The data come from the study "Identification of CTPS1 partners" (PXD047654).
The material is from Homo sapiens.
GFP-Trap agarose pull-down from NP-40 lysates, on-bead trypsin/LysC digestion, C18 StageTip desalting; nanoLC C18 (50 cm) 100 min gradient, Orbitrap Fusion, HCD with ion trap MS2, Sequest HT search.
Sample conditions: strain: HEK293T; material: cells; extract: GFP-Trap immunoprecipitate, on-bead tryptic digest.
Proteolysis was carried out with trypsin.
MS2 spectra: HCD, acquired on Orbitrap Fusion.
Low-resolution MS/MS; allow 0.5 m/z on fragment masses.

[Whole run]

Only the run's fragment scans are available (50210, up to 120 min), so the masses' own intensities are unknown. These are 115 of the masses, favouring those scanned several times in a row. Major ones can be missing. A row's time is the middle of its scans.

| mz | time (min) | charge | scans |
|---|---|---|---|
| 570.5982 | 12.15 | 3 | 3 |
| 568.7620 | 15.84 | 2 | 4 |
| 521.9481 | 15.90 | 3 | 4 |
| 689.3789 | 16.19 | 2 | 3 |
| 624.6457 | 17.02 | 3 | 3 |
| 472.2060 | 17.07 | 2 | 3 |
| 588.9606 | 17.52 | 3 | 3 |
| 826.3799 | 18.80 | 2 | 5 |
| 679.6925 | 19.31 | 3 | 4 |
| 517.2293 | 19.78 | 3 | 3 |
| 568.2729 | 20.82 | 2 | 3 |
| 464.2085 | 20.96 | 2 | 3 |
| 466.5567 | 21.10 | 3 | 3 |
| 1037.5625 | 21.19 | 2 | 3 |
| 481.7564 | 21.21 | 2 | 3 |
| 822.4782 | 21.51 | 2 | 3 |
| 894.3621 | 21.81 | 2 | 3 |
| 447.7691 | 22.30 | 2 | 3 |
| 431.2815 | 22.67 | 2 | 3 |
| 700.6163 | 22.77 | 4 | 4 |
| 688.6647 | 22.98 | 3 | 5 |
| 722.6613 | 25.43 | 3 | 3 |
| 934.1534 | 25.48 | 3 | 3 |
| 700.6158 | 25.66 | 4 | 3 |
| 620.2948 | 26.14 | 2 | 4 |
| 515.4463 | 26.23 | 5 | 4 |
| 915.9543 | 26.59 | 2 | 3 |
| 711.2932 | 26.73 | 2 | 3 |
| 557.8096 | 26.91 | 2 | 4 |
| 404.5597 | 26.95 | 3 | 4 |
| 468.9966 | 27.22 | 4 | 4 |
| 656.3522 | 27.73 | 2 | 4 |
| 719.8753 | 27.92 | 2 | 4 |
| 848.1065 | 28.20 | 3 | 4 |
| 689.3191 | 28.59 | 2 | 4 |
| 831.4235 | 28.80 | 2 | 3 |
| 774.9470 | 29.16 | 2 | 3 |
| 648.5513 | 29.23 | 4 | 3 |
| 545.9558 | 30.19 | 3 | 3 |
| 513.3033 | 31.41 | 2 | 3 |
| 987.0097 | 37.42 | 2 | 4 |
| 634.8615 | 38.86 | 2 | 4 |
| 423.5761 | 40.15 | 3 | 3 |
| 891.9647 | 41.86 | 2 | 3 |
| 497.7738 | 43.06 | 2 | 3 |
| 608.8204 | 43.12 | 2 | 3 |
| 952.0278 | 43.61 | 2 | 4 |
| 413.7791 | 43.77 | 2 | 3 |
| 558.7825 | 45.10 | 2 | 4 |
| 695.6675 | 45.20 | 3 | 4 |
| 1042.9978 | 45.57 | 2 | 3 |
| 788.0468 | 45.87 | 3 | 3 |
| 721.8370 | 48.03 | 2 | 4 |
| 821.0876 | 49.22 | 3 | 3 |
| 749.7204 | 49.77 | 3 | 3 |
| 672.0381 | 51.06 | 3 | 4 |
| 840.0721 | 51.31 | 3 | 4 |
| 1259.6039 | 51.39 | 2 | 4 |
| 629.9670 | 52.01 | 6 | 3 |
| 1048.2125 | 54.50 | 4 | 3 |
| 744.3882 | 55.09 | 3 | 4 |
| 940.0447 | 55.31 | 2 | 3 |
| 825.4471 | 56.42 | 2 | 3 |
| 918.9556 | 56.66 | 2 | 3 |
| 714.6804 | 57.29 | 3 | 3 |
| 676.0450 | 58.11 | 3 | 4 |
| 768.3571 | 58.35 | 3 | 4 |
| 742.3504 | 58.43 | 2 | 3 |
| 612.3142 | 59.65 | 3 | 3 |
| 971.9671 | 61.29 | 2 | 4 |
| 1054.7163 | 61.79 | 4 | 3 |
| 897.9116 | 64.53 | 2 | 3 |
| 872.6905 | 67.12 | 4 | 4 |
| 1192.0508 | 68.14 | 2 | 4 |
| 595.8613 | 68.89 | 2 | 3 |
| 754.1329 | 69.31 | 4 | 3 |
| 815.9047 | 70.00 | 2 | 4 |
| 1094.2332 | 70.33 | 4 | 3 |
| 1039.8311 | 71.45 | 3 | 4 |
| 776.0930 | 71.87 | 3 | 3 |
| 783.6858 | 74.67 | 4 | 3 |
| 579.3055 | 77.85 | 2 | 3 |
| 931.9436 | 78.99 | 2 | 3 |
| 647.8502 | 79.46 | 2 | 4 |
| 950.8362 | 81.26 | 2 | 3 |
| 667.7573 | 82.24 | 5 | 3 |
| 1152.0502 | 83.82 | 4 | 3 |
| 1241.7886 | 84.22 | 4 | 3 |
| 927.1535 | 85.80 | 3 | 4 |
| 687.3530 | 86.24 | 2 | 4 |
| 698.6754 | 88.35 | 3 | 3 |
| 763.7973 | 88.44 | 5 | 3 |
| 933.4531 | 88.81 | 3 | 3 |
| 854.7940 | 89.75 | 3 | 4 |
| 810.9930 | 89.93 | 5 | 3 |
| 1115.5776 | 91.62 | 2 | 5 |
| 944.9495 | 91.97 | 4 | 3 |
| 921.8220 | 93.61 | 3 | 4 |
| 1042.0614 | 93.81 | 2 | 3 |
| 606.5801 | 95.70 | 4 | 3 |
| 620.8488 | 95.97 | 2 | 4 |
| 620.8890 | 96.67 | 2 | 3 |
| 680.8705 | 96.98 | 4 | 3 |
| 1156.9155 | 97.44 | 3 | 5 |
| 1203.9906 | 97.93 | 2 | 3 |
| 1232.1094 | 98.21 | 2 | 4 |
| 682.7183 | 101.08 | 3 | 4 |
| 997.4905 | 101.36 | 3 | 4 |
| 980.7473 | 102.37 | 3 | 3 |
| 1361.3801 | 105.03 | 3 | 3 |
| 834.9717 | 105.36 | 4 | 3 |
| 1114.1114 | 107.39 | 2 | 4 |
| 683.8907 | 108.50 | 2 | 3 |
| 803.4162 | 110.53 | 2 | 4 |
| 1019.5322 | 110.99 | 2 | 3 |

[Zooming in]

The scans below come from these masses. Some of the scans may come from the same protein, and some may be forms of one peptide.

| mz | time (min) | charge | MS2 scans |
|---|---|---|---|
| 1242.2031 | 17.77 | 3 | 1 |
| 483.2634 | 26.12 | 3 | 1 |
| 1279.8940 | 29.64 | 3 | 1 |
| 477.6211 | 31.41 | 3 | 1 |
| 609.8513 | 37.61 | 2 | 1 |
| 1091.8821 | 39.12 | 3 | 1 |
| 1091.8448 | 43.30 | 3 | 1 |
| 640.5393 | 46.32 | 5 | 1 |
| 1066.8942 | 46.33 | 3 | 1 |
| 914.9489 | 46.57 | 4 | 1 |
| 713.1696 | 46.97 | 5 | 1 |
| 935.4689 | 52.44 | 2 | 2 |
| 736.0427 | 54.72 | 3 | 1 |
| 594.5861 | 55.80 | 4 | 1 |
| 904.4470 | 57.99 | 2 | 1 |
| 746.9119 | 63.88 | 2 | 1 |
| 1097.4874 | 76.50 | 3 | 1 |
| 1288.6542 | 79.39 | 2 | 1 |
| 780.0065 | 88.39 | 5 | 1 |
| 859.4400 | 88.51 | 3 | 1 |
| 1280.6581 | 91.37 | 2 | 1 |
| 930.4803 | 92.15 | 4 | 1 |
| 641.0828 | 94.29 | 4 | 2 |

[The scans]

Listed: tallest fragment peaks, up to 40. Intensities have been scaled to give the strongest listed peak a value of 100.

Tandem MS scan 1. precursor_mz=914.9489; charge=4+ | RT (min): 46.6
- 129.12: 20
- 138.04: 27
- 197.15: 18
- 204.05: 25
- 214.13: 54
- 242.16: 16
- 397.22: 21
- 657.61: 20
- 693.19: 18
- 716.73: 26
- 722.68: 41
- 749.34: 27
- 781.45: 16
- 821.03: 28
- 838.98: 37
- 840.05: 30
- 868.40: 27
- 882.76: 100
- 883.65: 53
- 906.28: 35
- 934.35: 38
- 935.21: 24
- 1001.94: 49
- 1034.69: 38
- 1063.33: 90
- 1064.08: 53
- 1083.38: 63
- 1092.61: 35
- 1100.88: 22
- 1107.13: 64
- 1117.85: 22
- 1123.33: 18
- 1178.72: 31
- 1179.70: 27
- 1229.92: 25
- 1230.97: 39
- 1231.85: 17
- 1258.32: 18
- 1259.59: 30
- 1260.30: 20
Matched peaks: no assignments
Proposed peptides: not identified

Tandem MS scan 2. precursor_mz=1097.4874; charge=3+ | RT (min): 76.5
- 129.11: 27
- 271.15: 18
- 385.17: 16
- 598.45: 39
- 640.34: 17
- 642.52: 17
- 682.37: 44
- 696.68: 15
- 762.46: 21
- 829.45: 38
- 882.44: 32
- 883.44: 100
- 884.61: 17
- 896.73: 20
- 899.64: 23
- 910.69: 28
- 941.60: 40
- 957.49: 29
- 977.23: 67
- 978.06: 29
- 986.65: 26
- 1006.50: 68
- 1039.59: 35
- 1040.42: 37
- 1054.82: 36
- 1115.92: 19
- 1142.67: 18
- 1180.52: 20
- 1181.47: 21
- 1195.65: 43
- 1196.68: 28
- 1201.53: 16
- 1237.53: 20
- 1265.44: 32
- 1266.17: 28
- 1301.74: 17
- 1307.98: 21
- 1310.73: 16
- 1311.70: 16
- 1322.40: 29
Matched peaks: 762.46 is y6, 899.64 is y7, 1195.65 is y10, 598.45 is y10++, 1310.73 is y11, 682.37 is y17+++, 1115.92 is y19++, 1180.52 is y20++, 1237.53 is y21++, 1322.40 is y23++, 129.11 is y1-H2O, 1039.59 is b19-H2O++, 1265.44 is b23++ or y22++, 1311.70 is y11 isotope
Proposed peptides: {"VTGNEM(+15.99)LGLEEGDLEDDFDPAQHDQLMQK": "90%"}
Protein: Protein KRI1 homolog (KRI1, Q8N9T8)

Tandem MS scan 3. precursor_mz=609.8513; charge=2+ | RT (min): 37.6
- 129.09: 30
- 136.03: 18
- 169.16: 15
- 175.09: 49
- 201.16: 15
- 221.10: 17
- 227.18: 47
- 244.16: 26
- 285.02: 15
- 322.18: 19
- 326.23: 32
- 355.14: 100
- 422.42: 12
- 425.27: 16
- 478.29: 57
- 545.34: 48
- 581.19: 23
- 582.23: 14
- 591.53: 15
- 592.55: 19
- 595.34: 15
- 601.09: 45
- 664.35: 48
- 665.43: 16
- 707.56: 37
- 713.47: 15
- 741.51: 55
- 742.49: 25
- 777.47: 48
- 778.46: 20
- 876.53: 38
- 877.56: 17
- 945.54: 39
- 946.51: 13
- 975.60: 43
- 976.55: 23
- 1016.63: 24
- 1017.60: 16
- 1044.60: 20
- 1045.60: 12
Matched peaks: 175.09 is y1, 478.29 is y4, 664.35 is y6, 777.47 is y7, 876.53 is y8, 975.60 is y9, 244.16 is b2, 741.51 is b7, 945.54 is b9, 1044.60 is b10, 227.18 is b2-NH3, 326.23 is b3-NH3, 425.27 is b4-NH3, 595.34 is b6-NH3, 713.47 is a7, 1016.63 is a10, 601.09 is prec-H2O++, 665.43 is y6 isotope, 742.49 is b7 isotope, 778.46 is y7 isotope, 877.56 is y8 isotope, 946.51 is b9 isotope, 976.55 is y9 isotope, 1045.60 is b10 isotope
Proposed peptides: {"SRVVLGEFGVR": "99%"}
Protein: DNA-directed RNA polymerases I and III subunit RPAC1 (POLR1C, O15160)

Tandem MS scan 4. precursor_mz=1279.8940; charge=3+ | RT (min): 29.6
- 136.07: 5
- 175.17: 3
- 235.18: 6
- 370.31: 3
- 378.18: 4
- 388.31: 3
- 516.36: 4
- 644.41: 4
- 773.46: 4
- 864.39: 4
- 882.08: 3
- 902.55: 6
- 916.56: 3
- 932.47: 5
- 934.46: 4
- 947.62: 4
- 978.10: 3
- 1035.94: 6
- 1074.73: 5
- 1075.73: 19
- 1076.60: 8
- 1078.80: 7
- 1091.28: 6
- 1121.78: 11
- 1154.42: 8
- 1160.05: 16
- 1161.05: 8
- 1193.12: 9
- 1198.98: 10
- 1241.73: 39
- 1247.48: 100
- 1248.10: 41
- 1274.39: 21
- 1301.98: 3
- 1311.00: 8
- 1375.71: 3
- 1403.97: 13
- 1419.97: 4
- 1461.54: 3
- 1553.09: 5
Matched peaks: 388.31 is y3, 516.36 is y4, 644.41 is y5, 773.46 is y6, 902.55 is y7, 1091.28 is y18++, 1311.00 is y22++, 1403.97 is y24++, 1461.54 is y25++, 1154.42 is y29+++, 378.18 is b3, 370.31 is y3-H2O, 947.62 is y16-H2O++, 1553.09 is y27-H3PO4++, 1078.80 is y28-H3PO4+++, 1121.78 is y29-H3PO4+++, 934.46 is b8-H3PO4, 1419.97 is b25-H3PO4++, 1075.73 is b28-H3PO4+++, 1198.98 is b31-H3PO4+++, 235.18 is a2, 1160.05 is y19++ or y30-H3PO4+++, 1247.48 is prec-H3PO4+++
Proposed peptides: {"YVDEENS(+79.97)DGETSNHRLQETSSQSYVEEQKQLK": "50%", "YVDEENSDGETSNHRLQETSSQS(+79.97)YVEEQKQLK": "5%", "YVDEENSDGETSNHRLQETSS(+79.97)QSYVEEQKQLK": "5%", "YVDEENSDGETSNHRLQETS(+79.97)SQSYVEEQKQLK": "5%"}
Protein: Protein KRI1 homolog (KRI1, Q8N9T8), if the peptide is right

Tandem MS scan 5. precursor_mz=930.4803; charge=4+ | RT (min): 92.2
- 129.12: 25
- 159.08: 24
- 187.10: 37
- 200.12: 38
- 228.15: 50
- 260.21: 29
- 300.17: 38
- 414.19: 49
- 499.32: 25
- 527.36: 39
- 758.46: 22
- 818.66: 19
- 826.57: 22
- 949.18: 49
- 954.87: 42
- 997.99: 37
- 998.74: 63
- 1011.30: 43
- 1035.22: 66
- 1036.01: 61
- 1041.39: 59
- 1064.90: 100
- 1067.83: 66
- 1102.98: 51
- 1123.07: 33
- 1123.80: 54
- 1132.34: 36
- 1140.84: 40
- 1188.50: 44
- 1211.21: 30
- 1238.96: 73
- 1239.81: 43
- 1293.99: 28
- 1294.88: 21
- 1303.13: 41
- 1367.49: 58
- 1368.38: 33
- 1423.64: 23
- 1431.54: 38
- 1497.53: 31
Matched peaks: 260.21 is y2, 758.46 is y7, 818.66 is y14++, 1067.83 is y18++, 1188.50 is y20++, 1238.96 is y21++, 826.57 is y21+++, 1303.13 is y22++, 1367.49 is y23++, 1431.54 is y24++, 954.87 is y24+++, 1064.90 is y27+++, 187.10 is b2, 300.17 is b3, 414.19 is b4, 527.36 is b5, 129.12 is y1-H2O, 1293.99 is y22-H2O++, 159.08 is a2, 499.32 is y4-H2O or a5, 1011.30 is y17++ or b26+++
Proposed peptides: {"DALNLAQMQEQTLQLEQQSKLKEYEAAVEQLK at M+1": "35%", "DALNLAQMQEQTLQLEQQ(+0.98)SKLKEYEAAVEQLK": "15%", "DALNLAQMQEQTLQLEQ(+0.98)QSKLKEYEAAVEQLK": "15%", "DALNLAQMQEQTLQ(+0.98)LEQQSKLKEYEAAVEQLK": "15%"}
Protein: ATPase family AAA domain-containing protein 3A (ATAD3A, Q9NVI7)

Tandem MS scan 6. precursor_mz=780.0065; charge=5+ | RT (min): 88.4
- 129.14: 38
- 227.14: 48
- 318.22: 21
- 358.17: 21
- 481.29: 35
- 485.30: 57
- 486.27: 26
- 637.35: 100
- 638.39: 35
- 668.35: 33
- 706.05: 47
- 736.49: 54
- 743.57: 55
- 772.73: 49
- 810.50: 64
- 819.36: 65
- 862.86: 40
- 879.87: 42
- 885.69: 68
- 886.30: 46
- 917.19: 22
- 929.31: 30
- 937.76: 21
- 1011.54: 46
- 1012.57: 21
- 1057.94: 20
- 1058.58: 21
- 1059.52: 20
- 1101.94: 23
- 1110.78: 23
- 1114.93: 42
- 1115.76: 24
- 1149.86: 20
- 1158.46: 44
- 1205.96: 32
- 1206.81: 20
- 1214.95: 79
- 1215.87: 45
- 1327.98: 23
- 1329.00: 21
Matched peaks: 318.22 is y3, 481.29 is y4, 637.35 is y6, 736.49 is y7, 1011.54 is y10, 1110.78 is y11, 668.35 is b12++, 1101.94 is b19++, 1158.46 is b20++, 772.73 is b20+++, 1214.95 is b21++, 810.50 is b21+++, 1327.98 is b23++, 885.69 is b23+++, 929.31 is b24+++, 129.14 is y1-H2O, 638.39 is y6 isotope, 1012.57 is y10 isotope
Proposed peptides: {"EAPPMEKPEVVKTHLRDMIILPEMVGSMVGVYNGK at M+1": "90%"}
Protein: Small ribosomal subunit protein uS19 (RPS15, P62841)

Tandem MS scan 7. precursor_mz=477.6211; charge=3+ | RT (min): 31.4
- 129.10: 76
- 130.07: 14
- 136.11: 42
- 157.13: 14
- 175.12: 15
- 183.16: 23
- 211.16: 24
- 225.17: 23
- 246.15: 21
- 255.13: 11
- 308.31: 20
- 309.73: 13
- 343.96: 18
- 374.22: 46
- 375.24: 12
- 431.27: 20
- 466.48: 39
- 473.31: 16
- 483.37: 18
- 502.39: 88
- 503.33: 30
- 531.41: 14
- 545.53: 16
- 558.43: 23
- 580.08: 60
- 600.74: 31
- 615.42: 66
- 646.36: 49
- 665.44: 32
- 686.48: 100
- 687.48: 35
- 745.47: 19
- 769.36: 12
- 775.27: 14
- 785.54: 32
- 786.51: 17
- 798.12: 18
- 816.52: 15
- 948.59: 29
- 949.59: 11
Matched peaks: 431.27 is y3, 502.39 is y4, 615.42 is y5, 308.31 is y5++, 686.48 is y6, 343.96 is y6++, 785.54 is y7, 646.36 is b7, 745.47 is b8, 816.52 is b9, 129.10 is y1-H2O, 558.43 is b6-NH3, 503.33 is y4 isotope, 687.48 is y6 isotope, 786.51 is y7 isotope
Proposed peptides: {"(-17.03)-QPPVGIAVALARQK": "90%"}
Protein: BAH and coiled-coil domain-containing protein 1 (BAHCC1, Q9P281)

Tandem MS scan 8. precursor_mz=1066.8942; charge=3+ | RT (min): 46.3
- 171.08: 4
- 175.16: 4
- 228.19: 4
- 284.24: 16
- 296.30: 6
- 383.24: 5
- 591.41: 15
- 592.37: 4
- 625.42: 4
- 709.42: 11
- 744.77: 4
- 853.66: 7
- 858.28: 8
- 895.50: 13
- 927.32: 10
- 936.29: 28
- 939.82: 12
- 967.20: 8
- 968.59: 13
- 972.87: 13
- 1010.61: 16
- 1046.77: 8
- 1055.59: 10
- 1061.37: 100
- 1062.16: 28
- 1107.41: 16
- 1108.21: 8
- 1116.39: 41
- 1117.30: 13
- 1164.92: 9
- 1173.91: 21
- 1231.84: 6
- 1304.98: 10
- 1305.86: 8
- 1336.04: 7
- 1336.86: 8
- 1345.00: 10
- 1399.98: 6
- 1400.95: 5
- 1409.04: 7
Matched peaks: 175.16 is y1, 591.41 is y4, 296.30 is y4++, 1046.77 is y9, 858.28 is y15++, 936.29 is y16++, 1116.39 is y20++, 744.77 is y20+++, 1173.91 is y21++, 1345.00 is y24++, 1409.04 is y25++, 939.82 is y25+++, 972.87 is y26+++, 1010.61 is y27+++, 171.08 is b2, 284.24 is b3, 383.24 is b4, 625.42 is b6, 853.66 is b8, 968.59 is b9, 1304.98 is b25++, 927.32 is y16-H2O++, 1107.41 is y20-H2O++, 1164.92 is y21-H2O++, 1399.98 is y25-H2O++, 1061.37 is prec-H2O+++, 592.37 is y4 isotope
Proposed peptides: {"AVIVKNIDDGTSDRPYSHALVAGIDRYPR": "90%"}
Protein: Large ribosomal subunit protein eL27 (RPL27, P61353)

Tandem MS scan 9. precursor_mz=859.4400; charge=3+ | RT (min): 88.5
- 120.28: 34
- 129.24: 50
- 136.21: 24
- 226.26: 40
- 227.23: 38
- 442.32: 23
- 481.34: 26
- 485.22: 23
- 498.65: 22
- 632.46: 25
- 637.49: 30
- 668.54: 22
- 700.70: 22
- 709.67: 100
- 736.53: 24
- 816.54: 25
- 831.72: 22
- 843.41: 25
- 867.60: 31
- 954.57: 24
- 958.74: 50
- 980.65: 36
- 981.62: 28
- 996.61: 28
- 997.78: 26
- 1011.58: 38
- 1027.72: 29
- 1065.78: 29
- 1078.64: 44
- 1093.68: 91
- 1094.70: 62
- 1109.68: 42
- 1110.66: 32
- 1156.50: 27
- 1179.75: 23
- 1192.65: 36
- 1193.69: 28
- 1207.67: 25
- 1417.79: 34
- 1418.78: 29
Matched peaks: 481.34 is y4, 637.49 is y6, 736.53 is y7, 867.60 is y8, 954.57 is y9, 1011.58 is y10, 120.28 is b2++, 442.32 is b7++, 996.61 is b8, 498.65 is b8++, 1109.68 is b9, 668.54 is b11++, 129.24 is y1-H2O, 136.21 is imm(Y)
Proposed peptides: {"THLRDM(+15.99)IILPEMVGSMVGVYNGK": "98%"}
Protein: Small ribosomal subunit protein uS19 (RPS15, P62841)

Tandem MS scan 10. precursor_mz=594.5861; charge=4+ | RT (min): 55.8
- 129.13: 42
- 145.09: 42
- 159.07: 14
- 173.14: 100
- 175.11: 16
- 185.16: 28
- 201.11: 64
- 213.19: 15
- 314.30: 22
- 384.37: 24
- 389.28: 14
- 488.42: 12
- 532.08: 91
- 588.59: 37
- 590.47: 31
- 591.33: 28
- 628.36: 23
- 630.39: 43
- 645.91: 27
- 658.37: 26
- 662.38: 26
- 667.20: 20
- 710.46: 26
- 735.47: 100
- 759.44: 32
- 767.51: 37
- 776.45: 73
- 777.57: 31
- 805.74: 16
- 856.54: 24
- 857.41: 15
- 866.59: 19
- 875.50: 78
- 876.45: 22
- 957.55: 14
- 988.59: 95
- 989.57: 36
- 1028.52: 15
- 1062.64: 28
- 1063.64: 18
Matched peaks: 175.11 is y1, 389.28 is y3, 630.39 is y5, 767.51 is y6, 384.37 is y6++, 866.59 is y7, 1062.64 is y9, 532.08 is y9++, 588.59 is y10++, 645.91 is y11++, 735.47 is y19+++, 173.14 is b2, 856.54 is b8, 957.55 is b9, 145.09 is a2, 590.47 is prec-H2O++++, 857.41 is b8 isotope, 1063.64 is y9 isotope
Proposed peptides: {"TAGLRPMETKDIPVVHQLLTR": "99%"}
Protein: Glycylpeptide N-tetradecanoyltransferase 1 (NMT1, P30419)

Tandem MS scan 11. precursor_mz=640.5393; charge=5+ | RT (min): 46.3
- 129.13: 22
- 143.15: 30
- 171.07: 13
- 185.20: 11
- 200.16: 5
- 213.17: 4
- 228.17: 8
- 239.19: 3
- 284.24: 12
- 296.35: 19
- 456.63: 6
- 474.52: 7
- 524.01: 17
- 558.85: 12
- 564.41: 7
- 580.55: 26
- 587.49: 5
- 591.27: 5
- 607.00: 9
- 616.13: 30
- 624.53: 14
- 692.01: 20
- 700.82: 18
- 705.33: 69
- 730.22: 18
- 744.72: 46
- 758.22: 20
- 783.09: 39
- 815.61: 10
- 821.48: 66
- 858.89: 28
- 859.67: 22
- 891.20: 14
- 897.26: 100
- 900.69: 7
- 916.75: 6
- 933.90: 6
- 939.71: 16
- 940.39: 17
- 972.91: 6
Same neutral mass as scan 8, at another charge and at about the same time. The peaks in common include scan 8's b2, b3, y4, y4++, y20+++ and y25+++.
Matched peaks: 591.27 is y4, 296.35 is y4++, 474.52 is y8++, 524.01 is y9++, 580.55 is y10++, 616.13 is y11++, 624.53 is y16+++, 692.01 is y18+++, 744.72 is y20+++, 821.48 is y22+++, 858.89 is y23+++, 897.26 is y24+++, 939.71 is y25+++, 171.07 is b2, 284.24 is b3, 916.75 is b17++, 143.15 is a2, 783.09 is y21+++ or b15-NH3++
Proposed peptides: {"AVIVKNIDDGTSDRPYSHALVAGIDRYPR": "99%"}
Protein: Large ribosomal subunit protein eL27 (RPL27, P61353)

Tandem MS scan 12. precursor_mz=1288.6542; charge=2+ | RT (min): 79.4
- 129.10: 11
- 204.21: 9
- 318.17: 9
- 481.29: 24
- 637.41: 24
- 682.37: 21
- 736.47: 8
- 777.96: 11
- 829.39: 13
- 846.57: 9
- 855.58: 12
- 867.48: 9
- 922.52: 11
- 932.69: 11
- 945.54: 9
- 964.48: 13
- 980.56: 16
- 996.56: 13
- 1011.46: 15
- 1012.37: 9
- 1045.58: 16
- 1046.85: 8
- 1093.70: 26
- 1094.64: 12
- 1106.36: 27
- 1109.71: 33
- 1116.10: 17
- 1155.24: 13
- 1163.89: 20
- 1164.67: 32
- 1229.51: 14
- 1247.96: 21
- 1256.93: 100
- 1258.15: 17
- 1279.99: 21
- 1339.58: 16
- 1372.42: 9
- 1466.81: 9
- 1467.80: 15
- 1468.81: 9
The same neutral mass as scan 9, at another charge, but 9 min earlier. Shared peaks include scan 9's b8, b9, y4, y6, y7, y8 and y10.
Matched peaks: 204.21 is y2, 318.17 is y3, 481.29 is y4, 637.41 is y6, 736.47 is y7, 867.48 is y8, 1011.46 is y10, 1467.80 is y14, 996.56 is b8, 1109.71 is b9, 1466.81 is b12, 129.10 is y1-H2O, 855.58 is a7 or b15++, 1279.99 is prec-H2O++, 1012.37 is y10 isotope, 1468.81 is y14 isotope
Proposed peptides: {"THLRDM(+15.99)IILPEMVGSMVGVYNGK": "90%"}
Protein: Small ribosomal subunit protein uS19 (RPS15, P62841)

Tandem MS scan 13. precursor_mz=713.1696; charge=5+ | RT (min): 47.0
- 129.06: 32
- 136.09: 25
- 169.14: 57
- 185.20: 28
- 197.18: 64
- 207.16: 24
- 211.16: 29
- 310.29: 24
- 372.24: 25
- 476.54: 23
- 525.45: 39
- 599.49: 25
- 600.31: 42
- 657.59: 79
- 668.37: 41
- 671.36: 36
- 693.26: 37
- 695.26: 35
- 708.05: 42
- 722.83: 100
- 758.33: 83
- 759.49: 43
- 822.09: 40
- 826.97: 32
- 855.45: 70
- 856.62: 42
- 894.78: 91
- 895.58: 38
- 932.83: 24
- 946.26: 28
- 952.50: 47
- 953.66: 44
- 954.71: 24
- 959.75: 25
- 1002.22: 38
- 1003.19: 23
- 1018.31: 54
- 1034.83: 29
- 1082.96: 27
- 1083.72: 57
Matched peaks: 372.24 is y3, 668.37 is y6, 822.09 is y15++, 1034.83 is y19++, 1082.96 is y20++, 722.83 is y20+++, 826.97 is y23+++, 695.26 is b7, 129.06 is y1-H2O
Proposed peptides: {"QLPALDGSLMGPESPPAQEEEAPVSPHKKPAPQK at M+1": "80%"}
Protein: Protein KRI1 homolog (KRI1, Q8N9T8), if the peptide is right

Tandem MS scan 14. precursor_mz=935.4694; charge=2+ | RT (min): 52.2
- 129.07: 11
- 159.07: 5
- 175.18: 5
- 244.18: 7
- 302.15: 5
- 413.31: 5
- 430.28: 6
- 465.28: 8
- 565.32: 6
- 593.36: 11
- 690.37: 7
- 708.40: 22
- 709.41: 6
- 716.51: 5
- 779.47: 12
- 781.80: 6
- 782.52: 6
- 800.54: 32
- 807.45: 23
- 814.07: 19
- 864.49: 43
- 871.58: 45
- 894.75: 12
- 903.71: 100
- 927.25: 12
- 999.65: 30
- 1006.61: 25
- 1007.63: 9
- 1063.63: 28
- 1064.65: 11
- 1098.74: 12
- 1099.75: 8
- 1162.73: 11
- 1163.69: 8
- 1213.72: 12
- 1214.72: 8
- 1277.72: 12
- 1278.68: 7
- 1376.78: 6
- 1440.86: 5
Matched peaks: 175.18 is y1, 864.49 is y7, 1063.63 is y9, 1162.73 is y10, 1277.72 is y11, 814.07 is y13++, 871.58 is y14++, 244.18 is b2, 430.28 is b3, 593.36 is b4, 708.40 is b5, 807.45 is b6, 1006.61 is b8, 413.31 is b3-NH3, 690.37 is b5-H2O, 565.32 is a4, 779.47 is a6, 159.07 is imm(W), 709.41 is b5 isotope, 1007.63 is b8 isotope, 1064.65 is y9 isotope, 1163.69 is y10 isotope, 1278.68 is y11 isotope
Proposed peptides: {"KDWYDVKAPAM(+15.99)FNIR": "99%"}
Protein: Small ribosomal subunit protein eS1 (RPS3A, P61247)

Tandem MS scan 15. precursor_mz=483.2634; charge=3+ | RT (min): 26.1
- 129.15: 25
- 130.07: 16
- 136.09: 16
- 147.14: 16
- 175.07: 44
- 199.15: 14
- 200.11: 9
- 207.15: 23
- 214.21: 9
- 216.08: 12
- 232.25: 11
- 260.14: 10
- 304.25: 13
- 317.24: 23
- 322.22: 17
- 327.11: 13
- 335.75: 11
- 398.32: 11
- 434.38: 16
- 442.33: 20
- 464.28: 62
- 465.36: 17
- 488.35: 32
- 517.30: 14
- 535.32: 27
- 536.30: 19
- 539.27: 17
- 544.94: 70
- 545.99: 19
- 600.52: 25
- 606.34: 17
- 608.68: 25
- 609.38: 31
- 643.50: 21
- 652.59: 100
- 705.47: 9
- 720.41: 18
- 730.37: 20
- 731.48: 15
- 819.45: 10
Matched peaks: 175.07 is y1, 317.24 is y3, 464.28 is y4, 535.32 is y5, 606.34 is y6, 720.41 is y7, 819.45 is y8, 488.35 is y9++, 544.94 is y10++, 652.59 is y12++, 232.25 is b3, 517.30 is y5-H2O, 643.50 is y12-H2O++, 465.36 is y4 isotope
Proposed peptides: {"GSSQLRVNAAFAAR": "99%"}
Protein: Protein KRI1 homolog (KRI1, Q8N9T8)

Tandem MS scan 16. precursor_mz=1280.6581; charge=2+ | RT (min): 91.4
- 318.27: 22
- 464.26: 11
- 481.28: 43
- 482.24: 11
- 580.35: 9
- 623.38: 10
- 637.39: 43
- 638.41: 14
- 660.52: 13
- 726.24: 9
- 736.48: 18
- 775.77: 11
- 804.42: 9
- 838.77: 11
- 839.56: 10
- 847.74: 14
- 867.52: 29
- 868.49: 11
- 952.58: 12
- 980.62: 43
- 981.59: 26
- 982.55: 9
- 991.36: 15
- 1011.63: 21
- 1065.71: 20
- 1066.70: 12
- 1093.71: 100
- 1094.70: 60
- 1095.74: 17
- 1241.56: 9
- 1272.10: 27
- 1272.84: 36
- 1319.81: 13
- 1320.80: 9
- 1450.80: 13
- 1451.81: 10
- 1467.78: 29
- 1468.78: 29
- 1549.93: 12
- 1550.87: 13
Relative to scan 12, the neutral mass is about 15.99 Da lighter. Shared peaks include that scan's y3, y4, y6, y10 and y14. Moved by the same mass: that scan's b8 to 980.62, b9 to 1093.71, b12 to 1450.80.
Matched peaks: 318.27 is y3, 481.28 is y4, 580.35 is y5, 637.39 is y6, 1011.63 is y10, 1241.56 is y12, 1467.78 is y14, 623.38 is b5, 980.62 is b8, 1093.71 is b9, 1319.81 is b11, 660.52 is b11++, 1450.80 is b12, 1549.93 is b13, 464.26 is y4-NH3, 952.58 is a8, 1065.71 is a9, 736.48 is y7 or b6-H2O, 847.74 is y16++ or b15++, 867.52 is y8 or b7, 482.24 is y4 isotope, 638.41 is y6 isotope, 981.59 is b8 isotope, 1094.70 is b9 isotope, 1320.80 is b11 isotope, 1451.81 is b12 isotope, 1468.78 is y14 isotope, 1550.87 is b13 isotope
Proposed peptides: {"THLRDMIILPEMVGSMVGVYNGK": "99%"}
Protein: Small ribosomal subunit protein uS19 (RPS15, P62841)

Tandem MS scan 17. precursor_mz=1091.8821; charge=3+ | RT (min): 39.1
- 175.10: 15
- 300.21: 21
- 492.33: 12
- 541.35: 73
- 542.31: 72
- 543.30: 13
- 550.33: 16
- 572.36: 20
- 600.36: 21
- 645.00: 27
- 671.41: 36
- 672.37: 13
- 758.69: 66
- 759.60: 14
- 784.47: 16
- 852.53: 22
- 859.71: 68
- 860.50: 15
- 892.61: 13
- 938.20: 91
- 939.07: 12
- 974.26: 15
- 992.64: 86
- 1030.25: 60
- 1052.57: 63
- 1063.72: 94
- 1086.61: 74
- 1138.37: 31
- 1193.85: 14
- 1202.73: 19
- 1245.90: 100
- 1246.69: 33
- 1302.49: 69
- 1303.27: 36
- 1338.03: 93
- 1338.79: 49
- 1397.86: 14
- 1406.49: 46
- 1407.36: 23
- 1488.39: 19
Matched peaks: 175.10 is y1, 492.33 is y4, 645.00 is y12++, 758.69 is y14++, 859.71 is y16++, 974.26 is y18++, 1138.37 is y21++, 1245.90 is y23++, 1302.49 is y24++, 1338.03 is y25++, 1406.49 is y26++, 938.20 is y26+++, 992.64 is y27+++, 1030.25 is y28+++, 300.21 is b3, 600.36 is b5, 671.41 is b6, 784.47 is b7, 572.36 is a5, 672.37 is b6 isotope
Proposed peptides: {"SVIYHALSQKEANDSDVQPSGAQRAEAFVR": "90%"}
Protein: Ribonuclease P protein subunit p29 (POP4, O95707)

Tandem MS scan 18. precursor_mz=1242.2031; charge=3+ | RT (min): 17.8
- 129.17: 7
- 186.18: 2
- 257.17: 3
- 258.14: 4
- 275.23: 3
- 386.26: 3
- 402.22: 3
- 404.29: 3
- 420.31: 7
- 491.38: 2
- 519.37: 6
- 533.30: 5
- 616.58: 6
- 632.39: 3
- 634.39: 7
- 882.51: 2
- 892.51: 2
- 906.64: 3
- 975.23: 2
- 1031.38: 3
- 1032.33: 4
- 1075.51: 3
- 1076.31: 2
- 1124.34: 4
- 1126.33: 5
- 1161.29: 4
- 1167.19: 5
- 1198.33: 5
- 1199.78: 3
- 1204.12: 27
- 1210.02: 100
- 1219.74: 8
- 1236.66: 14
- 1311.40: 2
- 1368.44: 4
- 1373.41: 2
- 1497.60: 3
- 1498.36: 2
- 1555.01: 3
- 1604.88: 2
Matched peaks: 275.23 is y2, 404.29 is y3, 533.30 is y4, 632.39 is y5, 882.51 is y7, 906.64 is y15++, 975.23 is y16++, 1126.33 is y19++, 1199.78 is y30+++, 420.31 is b4, 519.37 is b5, 634.39 is b6, 892.51 is b8, 386.26 is y3-H2O, 1311.40 is y23-H3PO4++, 1368.44 is y24-H3PO4++, 1555.01 is y27-H3PO4++, 402.22 is b4-H2O, 1373.41 is b25-H3PO4++, 1210.02 is prec-H3PO4+++, 1236.66 is prec-H2O+++
Proposed peptides: {"AGKYVDEENS(+79.97)DGETSNHRLQETSSQSYVEEQK": "30%", "AGKYVDEENSDGETS(+79.97)NHRLQETSSQSYVEEQK": "25%", "AGKYVDEENSDGET(+79.97)SNHRLQETSSQSYVEEQK": "15%", "AGKYVDEENSDGETSNHRLQETS(+79.97)SQSYVEEQK": "10%"}
Protein: Protein KRI1 homolog (KRI1, Q8N9T8), if the peptide is right

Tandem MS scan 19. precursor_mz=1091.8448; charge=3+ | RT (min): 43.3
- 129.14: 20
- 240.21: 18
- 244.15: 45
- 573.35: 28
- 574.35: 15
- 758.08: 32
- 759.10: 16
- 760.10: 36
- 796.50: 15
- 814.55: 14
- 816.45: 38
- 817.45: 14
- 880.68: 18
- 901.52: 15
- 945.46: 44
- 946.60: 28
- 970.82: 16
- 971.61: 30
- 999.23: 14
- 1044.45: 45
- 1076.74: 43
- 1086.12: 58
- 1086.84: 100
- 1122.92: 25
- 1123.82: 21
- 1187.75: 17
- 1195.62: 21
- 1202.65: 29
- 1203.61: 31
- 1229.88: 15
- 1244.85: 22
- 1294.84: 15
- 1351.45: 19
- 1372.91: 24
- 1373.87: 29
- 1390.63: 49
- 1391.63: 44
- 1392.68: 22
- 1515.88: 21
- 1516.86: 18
Matched peaks: no assignments
Proposed peptides: no reliable match

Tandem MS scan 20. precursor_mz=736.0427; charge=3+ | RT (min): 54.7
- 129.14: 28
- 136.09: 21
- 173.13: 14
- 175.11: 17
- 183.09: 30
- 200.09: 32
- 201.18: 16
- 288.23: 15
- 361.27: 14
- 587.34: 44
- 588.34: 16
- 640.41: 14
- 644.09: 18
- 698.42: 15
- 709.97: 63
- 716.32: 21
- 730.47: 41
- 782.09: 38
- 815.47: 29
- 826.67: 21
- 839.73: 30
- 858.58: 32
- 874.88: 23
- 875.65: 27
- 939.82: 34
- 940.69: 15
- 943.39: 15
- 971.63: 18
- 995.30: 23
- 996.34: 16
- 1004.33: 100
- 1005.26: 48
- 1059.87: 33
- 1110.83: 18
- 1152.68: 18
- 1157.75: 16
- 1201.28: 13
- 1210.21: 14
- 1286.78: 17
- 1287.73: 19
Matched peaks: 175.11 is y1, 288.23 is y2, 730.47 is y6, 858.58 is y7, 971.63 is y8, 1157.75 is y9, 1286.78 is y10, 644.09 is y10++, 782.09 is y12++, 839.73 is y13++, 874.88 is y14++, 939.82 is y15++, 1004.33 is y16++, 200.09 is b2, 640.41 is b16+++, 183.09 is b2-NH3, 136.09 is imm(Y)
Proposed peptides: {"AQEEADYIEWLKGQKEIR": "99%"}
Protein: Protein KRI1 homolog (KRI1, Q8N9T8)

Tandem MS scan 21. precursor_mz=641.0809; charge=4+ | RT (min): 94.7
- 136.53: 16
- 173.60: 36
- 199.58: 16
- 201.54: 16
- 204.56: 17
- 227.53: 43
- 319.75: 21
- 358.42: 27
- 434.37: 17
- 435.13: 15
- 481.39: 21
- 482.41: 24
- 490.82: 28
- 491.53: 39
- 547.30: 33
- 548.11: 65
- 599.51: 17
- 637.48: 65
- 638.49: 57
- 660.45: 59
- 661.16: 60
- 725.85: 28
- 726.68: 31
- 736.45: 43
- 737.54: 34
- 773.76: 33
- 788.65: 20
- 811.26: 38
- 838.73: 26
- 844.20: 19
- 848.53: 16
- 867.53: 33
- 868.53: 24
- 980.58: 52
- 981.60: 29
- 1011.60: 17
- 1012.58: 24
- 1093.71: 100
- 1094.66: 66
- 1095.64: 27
Compared with scan 16, this peptide measures about 0.99 Da heavier. Shared peaks include that scan's b8, b9 and b11++.
Matched peaks: 482.41 is y4, 319.75 is y6++, 1012.58 is y10, 867.53 is b7, 434.37 is b7++, 980.58 is b8, 490.82 is b8++, 1093.71 is b9, 660.45 is b11++, 736.45 is b6-H2O, 838.73 is b15-H2O++, 547.30 is b9++ or y11-H2O++, 725.85 is b12++ or y14-H2O++, 981.60 is b8 isotope, 1094.66 is b9 isotope
Proposed peptides: {"THLRDMIILPEMVGSMVGVYN(+0.98)GK": "75%", "THLRDMIILPEMVGSMVGVYNGK at M+1": "10%"}
Protein: Small ribosomal subunit protein uS19 (RPS15, P62841)

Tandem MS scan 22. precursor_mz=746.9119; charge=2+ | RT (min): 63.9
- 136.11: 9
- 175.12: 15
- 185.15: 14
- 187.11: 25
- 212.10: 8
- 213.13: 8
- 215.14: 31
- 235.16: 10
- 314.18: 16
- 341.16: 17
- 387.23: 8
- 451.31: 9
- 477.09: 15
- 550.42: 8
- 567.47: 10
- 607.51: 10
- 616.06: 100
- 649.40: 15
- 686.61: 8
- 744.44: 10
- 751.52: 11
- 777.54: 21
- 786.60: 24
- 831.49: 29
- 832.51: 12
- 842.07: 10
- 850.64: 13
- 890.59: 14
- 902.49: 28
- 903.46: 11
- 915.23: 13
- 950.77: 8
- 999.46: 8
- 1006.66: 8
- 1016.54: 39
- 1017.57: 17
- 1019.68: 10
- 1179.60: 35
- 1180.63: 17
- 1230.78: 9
Matched peaks: 175.12 is y1, 451.31 is y3, 550.42 is y4, 649.40 is y5, 777.54 is y6, 890.59 is y7, 1019.68 is y8, 567.47 is y9++, 1230.78 is y10, 616.06 is y10++, 235.16 is a2, 136.11 is imm(Y)
Proposed peptides: {"FDPNEIKVVYLR": "99%"}
Protein: Large ribosomal subunit protein uL11 (RPL12, P30050)

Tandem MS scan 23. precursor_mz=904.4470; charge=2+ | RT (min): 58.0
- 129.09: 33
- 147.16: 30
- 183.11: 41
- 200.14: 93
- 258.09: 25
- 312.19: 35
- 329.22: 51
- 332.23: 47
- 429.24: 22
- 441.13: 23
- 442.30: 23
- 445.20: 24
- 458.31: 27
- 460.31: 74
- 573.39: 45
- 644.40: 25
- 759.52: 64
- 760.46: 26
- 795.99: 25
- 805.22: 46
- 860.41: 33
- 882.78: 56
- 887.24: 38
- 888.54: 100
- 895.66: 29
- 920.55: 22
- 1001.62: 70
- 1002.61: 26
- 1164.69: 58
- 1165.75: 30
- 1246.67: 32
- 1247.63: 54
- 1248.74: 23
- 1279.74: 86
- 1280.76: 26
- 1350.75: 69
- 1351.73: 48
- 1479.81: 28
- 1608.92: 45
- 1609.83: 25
Against scan 20, this peptide measures about 398.23 Da lighter. The peaks in common include that scan's b2. Moved by the same mass: that scan's y6 to 332.23 (y3 here), y7 to 460.31 (y4 here), y8 to 573.39 (y5 here), y9 to 759.52 (y6 here), y10 to 888.54 (y7 here).
Matched peaks: 147.16 is y1, 332.23 is y3, 460.31 is y4, 573.39 is y5, 759.52 is y6, 888.54 is y7, 445.20 is y7++, 1001.62 is y8, 1164.69 is y9, 1279.74 is y10, 1350.75 is y11, 1479.81 is y12, 1608.92 is y13, 805.22 is y13++, 200.14 is b2, 329.22 is b3, 458.31 is b4, 644.40 is b6, 920.55 is b8, 129.09 is y1-H2O, 258.09 is y2-NH3, 442.30 is y4-H2O, 795.99 is y13-H2O++, 183.11 is b2-NH3, 312.19 is b3-NH3, 441.13 is b4-NH3, 895.66 is prec-H2O++, 760.46 is y6 isotope, 1002.61 is y8 isotope, 1165.75 is y9 isotope, 1280.76 is y10 isotope, 1351.73 is y11 isotope, 1609.83 is y13 isotope
Proposed peptides: {"AQEEADYIEWLKGQK": "99%"}
Protein: Protein KRI1 homolog (KRI1, Q8N9T8)

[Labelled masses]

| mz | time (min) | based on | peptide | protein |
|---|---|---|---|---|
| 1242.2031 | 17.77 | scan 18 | AGKYVDEENS(+79.97)DGETSNHRLQETSSQSYVEEQK (only a guess) | KRI1, if the peptide is right |
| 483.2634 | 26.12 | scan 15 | GSSQLRVNAAFAAR | KRI1 |
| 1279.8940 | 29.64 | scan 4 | YVDEENS(+79.97)DGETSNHRLQETSSQSYVEEQKQLK (uncertain) | KRI1, if the peptide is right |
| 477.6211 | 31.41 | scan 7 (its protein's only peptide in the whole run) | (-17.03)-QPPVGIAVALARQK | BAHCC1 (rests on one peptide) |
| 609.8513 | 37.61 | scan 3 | SRVVLGEFGVR | POLR1C |
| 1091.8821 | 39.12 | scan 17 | SVIYHALSQKEANDSDVQPSGAQRAEAFVR | POP4 |
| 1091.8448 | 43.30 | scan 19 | no label | - |
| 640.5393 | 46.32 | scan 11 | AVIVKNIDDGTSDRPYSHALVAGIDRYPR | RPL27 |
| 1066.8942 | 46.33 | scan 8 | AVIVKNIDDGTSDRPYSHALVAGIDRYPR | RPL27 |
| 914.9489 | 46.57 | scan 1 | no label | - |
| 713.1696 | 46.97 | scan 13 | QLPALDGSLMGPESPPAQEEEAPVSPHKKPAPQK at M+1 (uncertain) | KRI1, if the peptide is right |
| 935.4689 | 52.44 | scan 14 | KDWYDVKAPAM(+15.99)FNIR | RPS3A |
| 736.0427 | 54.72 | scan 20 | AQEEADYIEWLKGQKEIR | KRI1 |
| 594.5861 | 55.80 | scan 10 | TAGLRPMETKDIPVVHQLLTR | NMT1 |
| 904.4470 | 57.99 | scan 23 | AQEEADYIEWLKGQK | KRI1 |
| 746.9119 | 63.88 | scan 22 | FDPNEIKVVYLR | RPL12 |
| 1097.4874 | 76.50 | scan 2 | VTGNEM(+15.99)LGLEEGDLEDDFDPAQHDQLMQK | KRI1 |
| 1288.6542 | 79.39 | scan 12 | THLRDM(+15.99)IILPEMVGSMVGVYNGK | RPS15 |
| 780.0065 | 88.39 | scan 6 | EAPPMEKPEVVKTHLRDMIILPEMVGSMVGVYNGK at M+1 | RPS15 |
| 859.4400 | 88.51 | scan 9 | THLRDM(+15.99)IILPEMVGSMVGVYNGK | RPS15 |
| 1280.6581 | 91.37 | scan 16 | THLRDMIILPEMVGSMVGVYNGK | RPS15 |
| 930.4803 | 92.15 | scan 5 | DALNLAQMQEQTLQLEQQSKLKEYEAAVEQLK at M+1 (modification uncertain) | ATAD3A |
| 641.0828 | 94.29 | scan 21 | THLRDMIILPEMVGSMVGVYN(+0.98)GK (modification uncertain) | RPS15 |

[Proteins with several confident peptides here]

- Scans 2, 15, 20 and 23: 4 peptides of Protein KRI1 homolog (KRI1, Q8N9T8). These scans cover residues 6-19, 196-213 and 371-399 of its 703 residues. Scans 4, 13 and 18 may belong here too.
- Scans 6, 9, 12, 16 and 21: 2 peptides of Small ribosomal subunit protein uS19 (RPS15, P62841). These scans cover residues 66-100 of its 145 residues.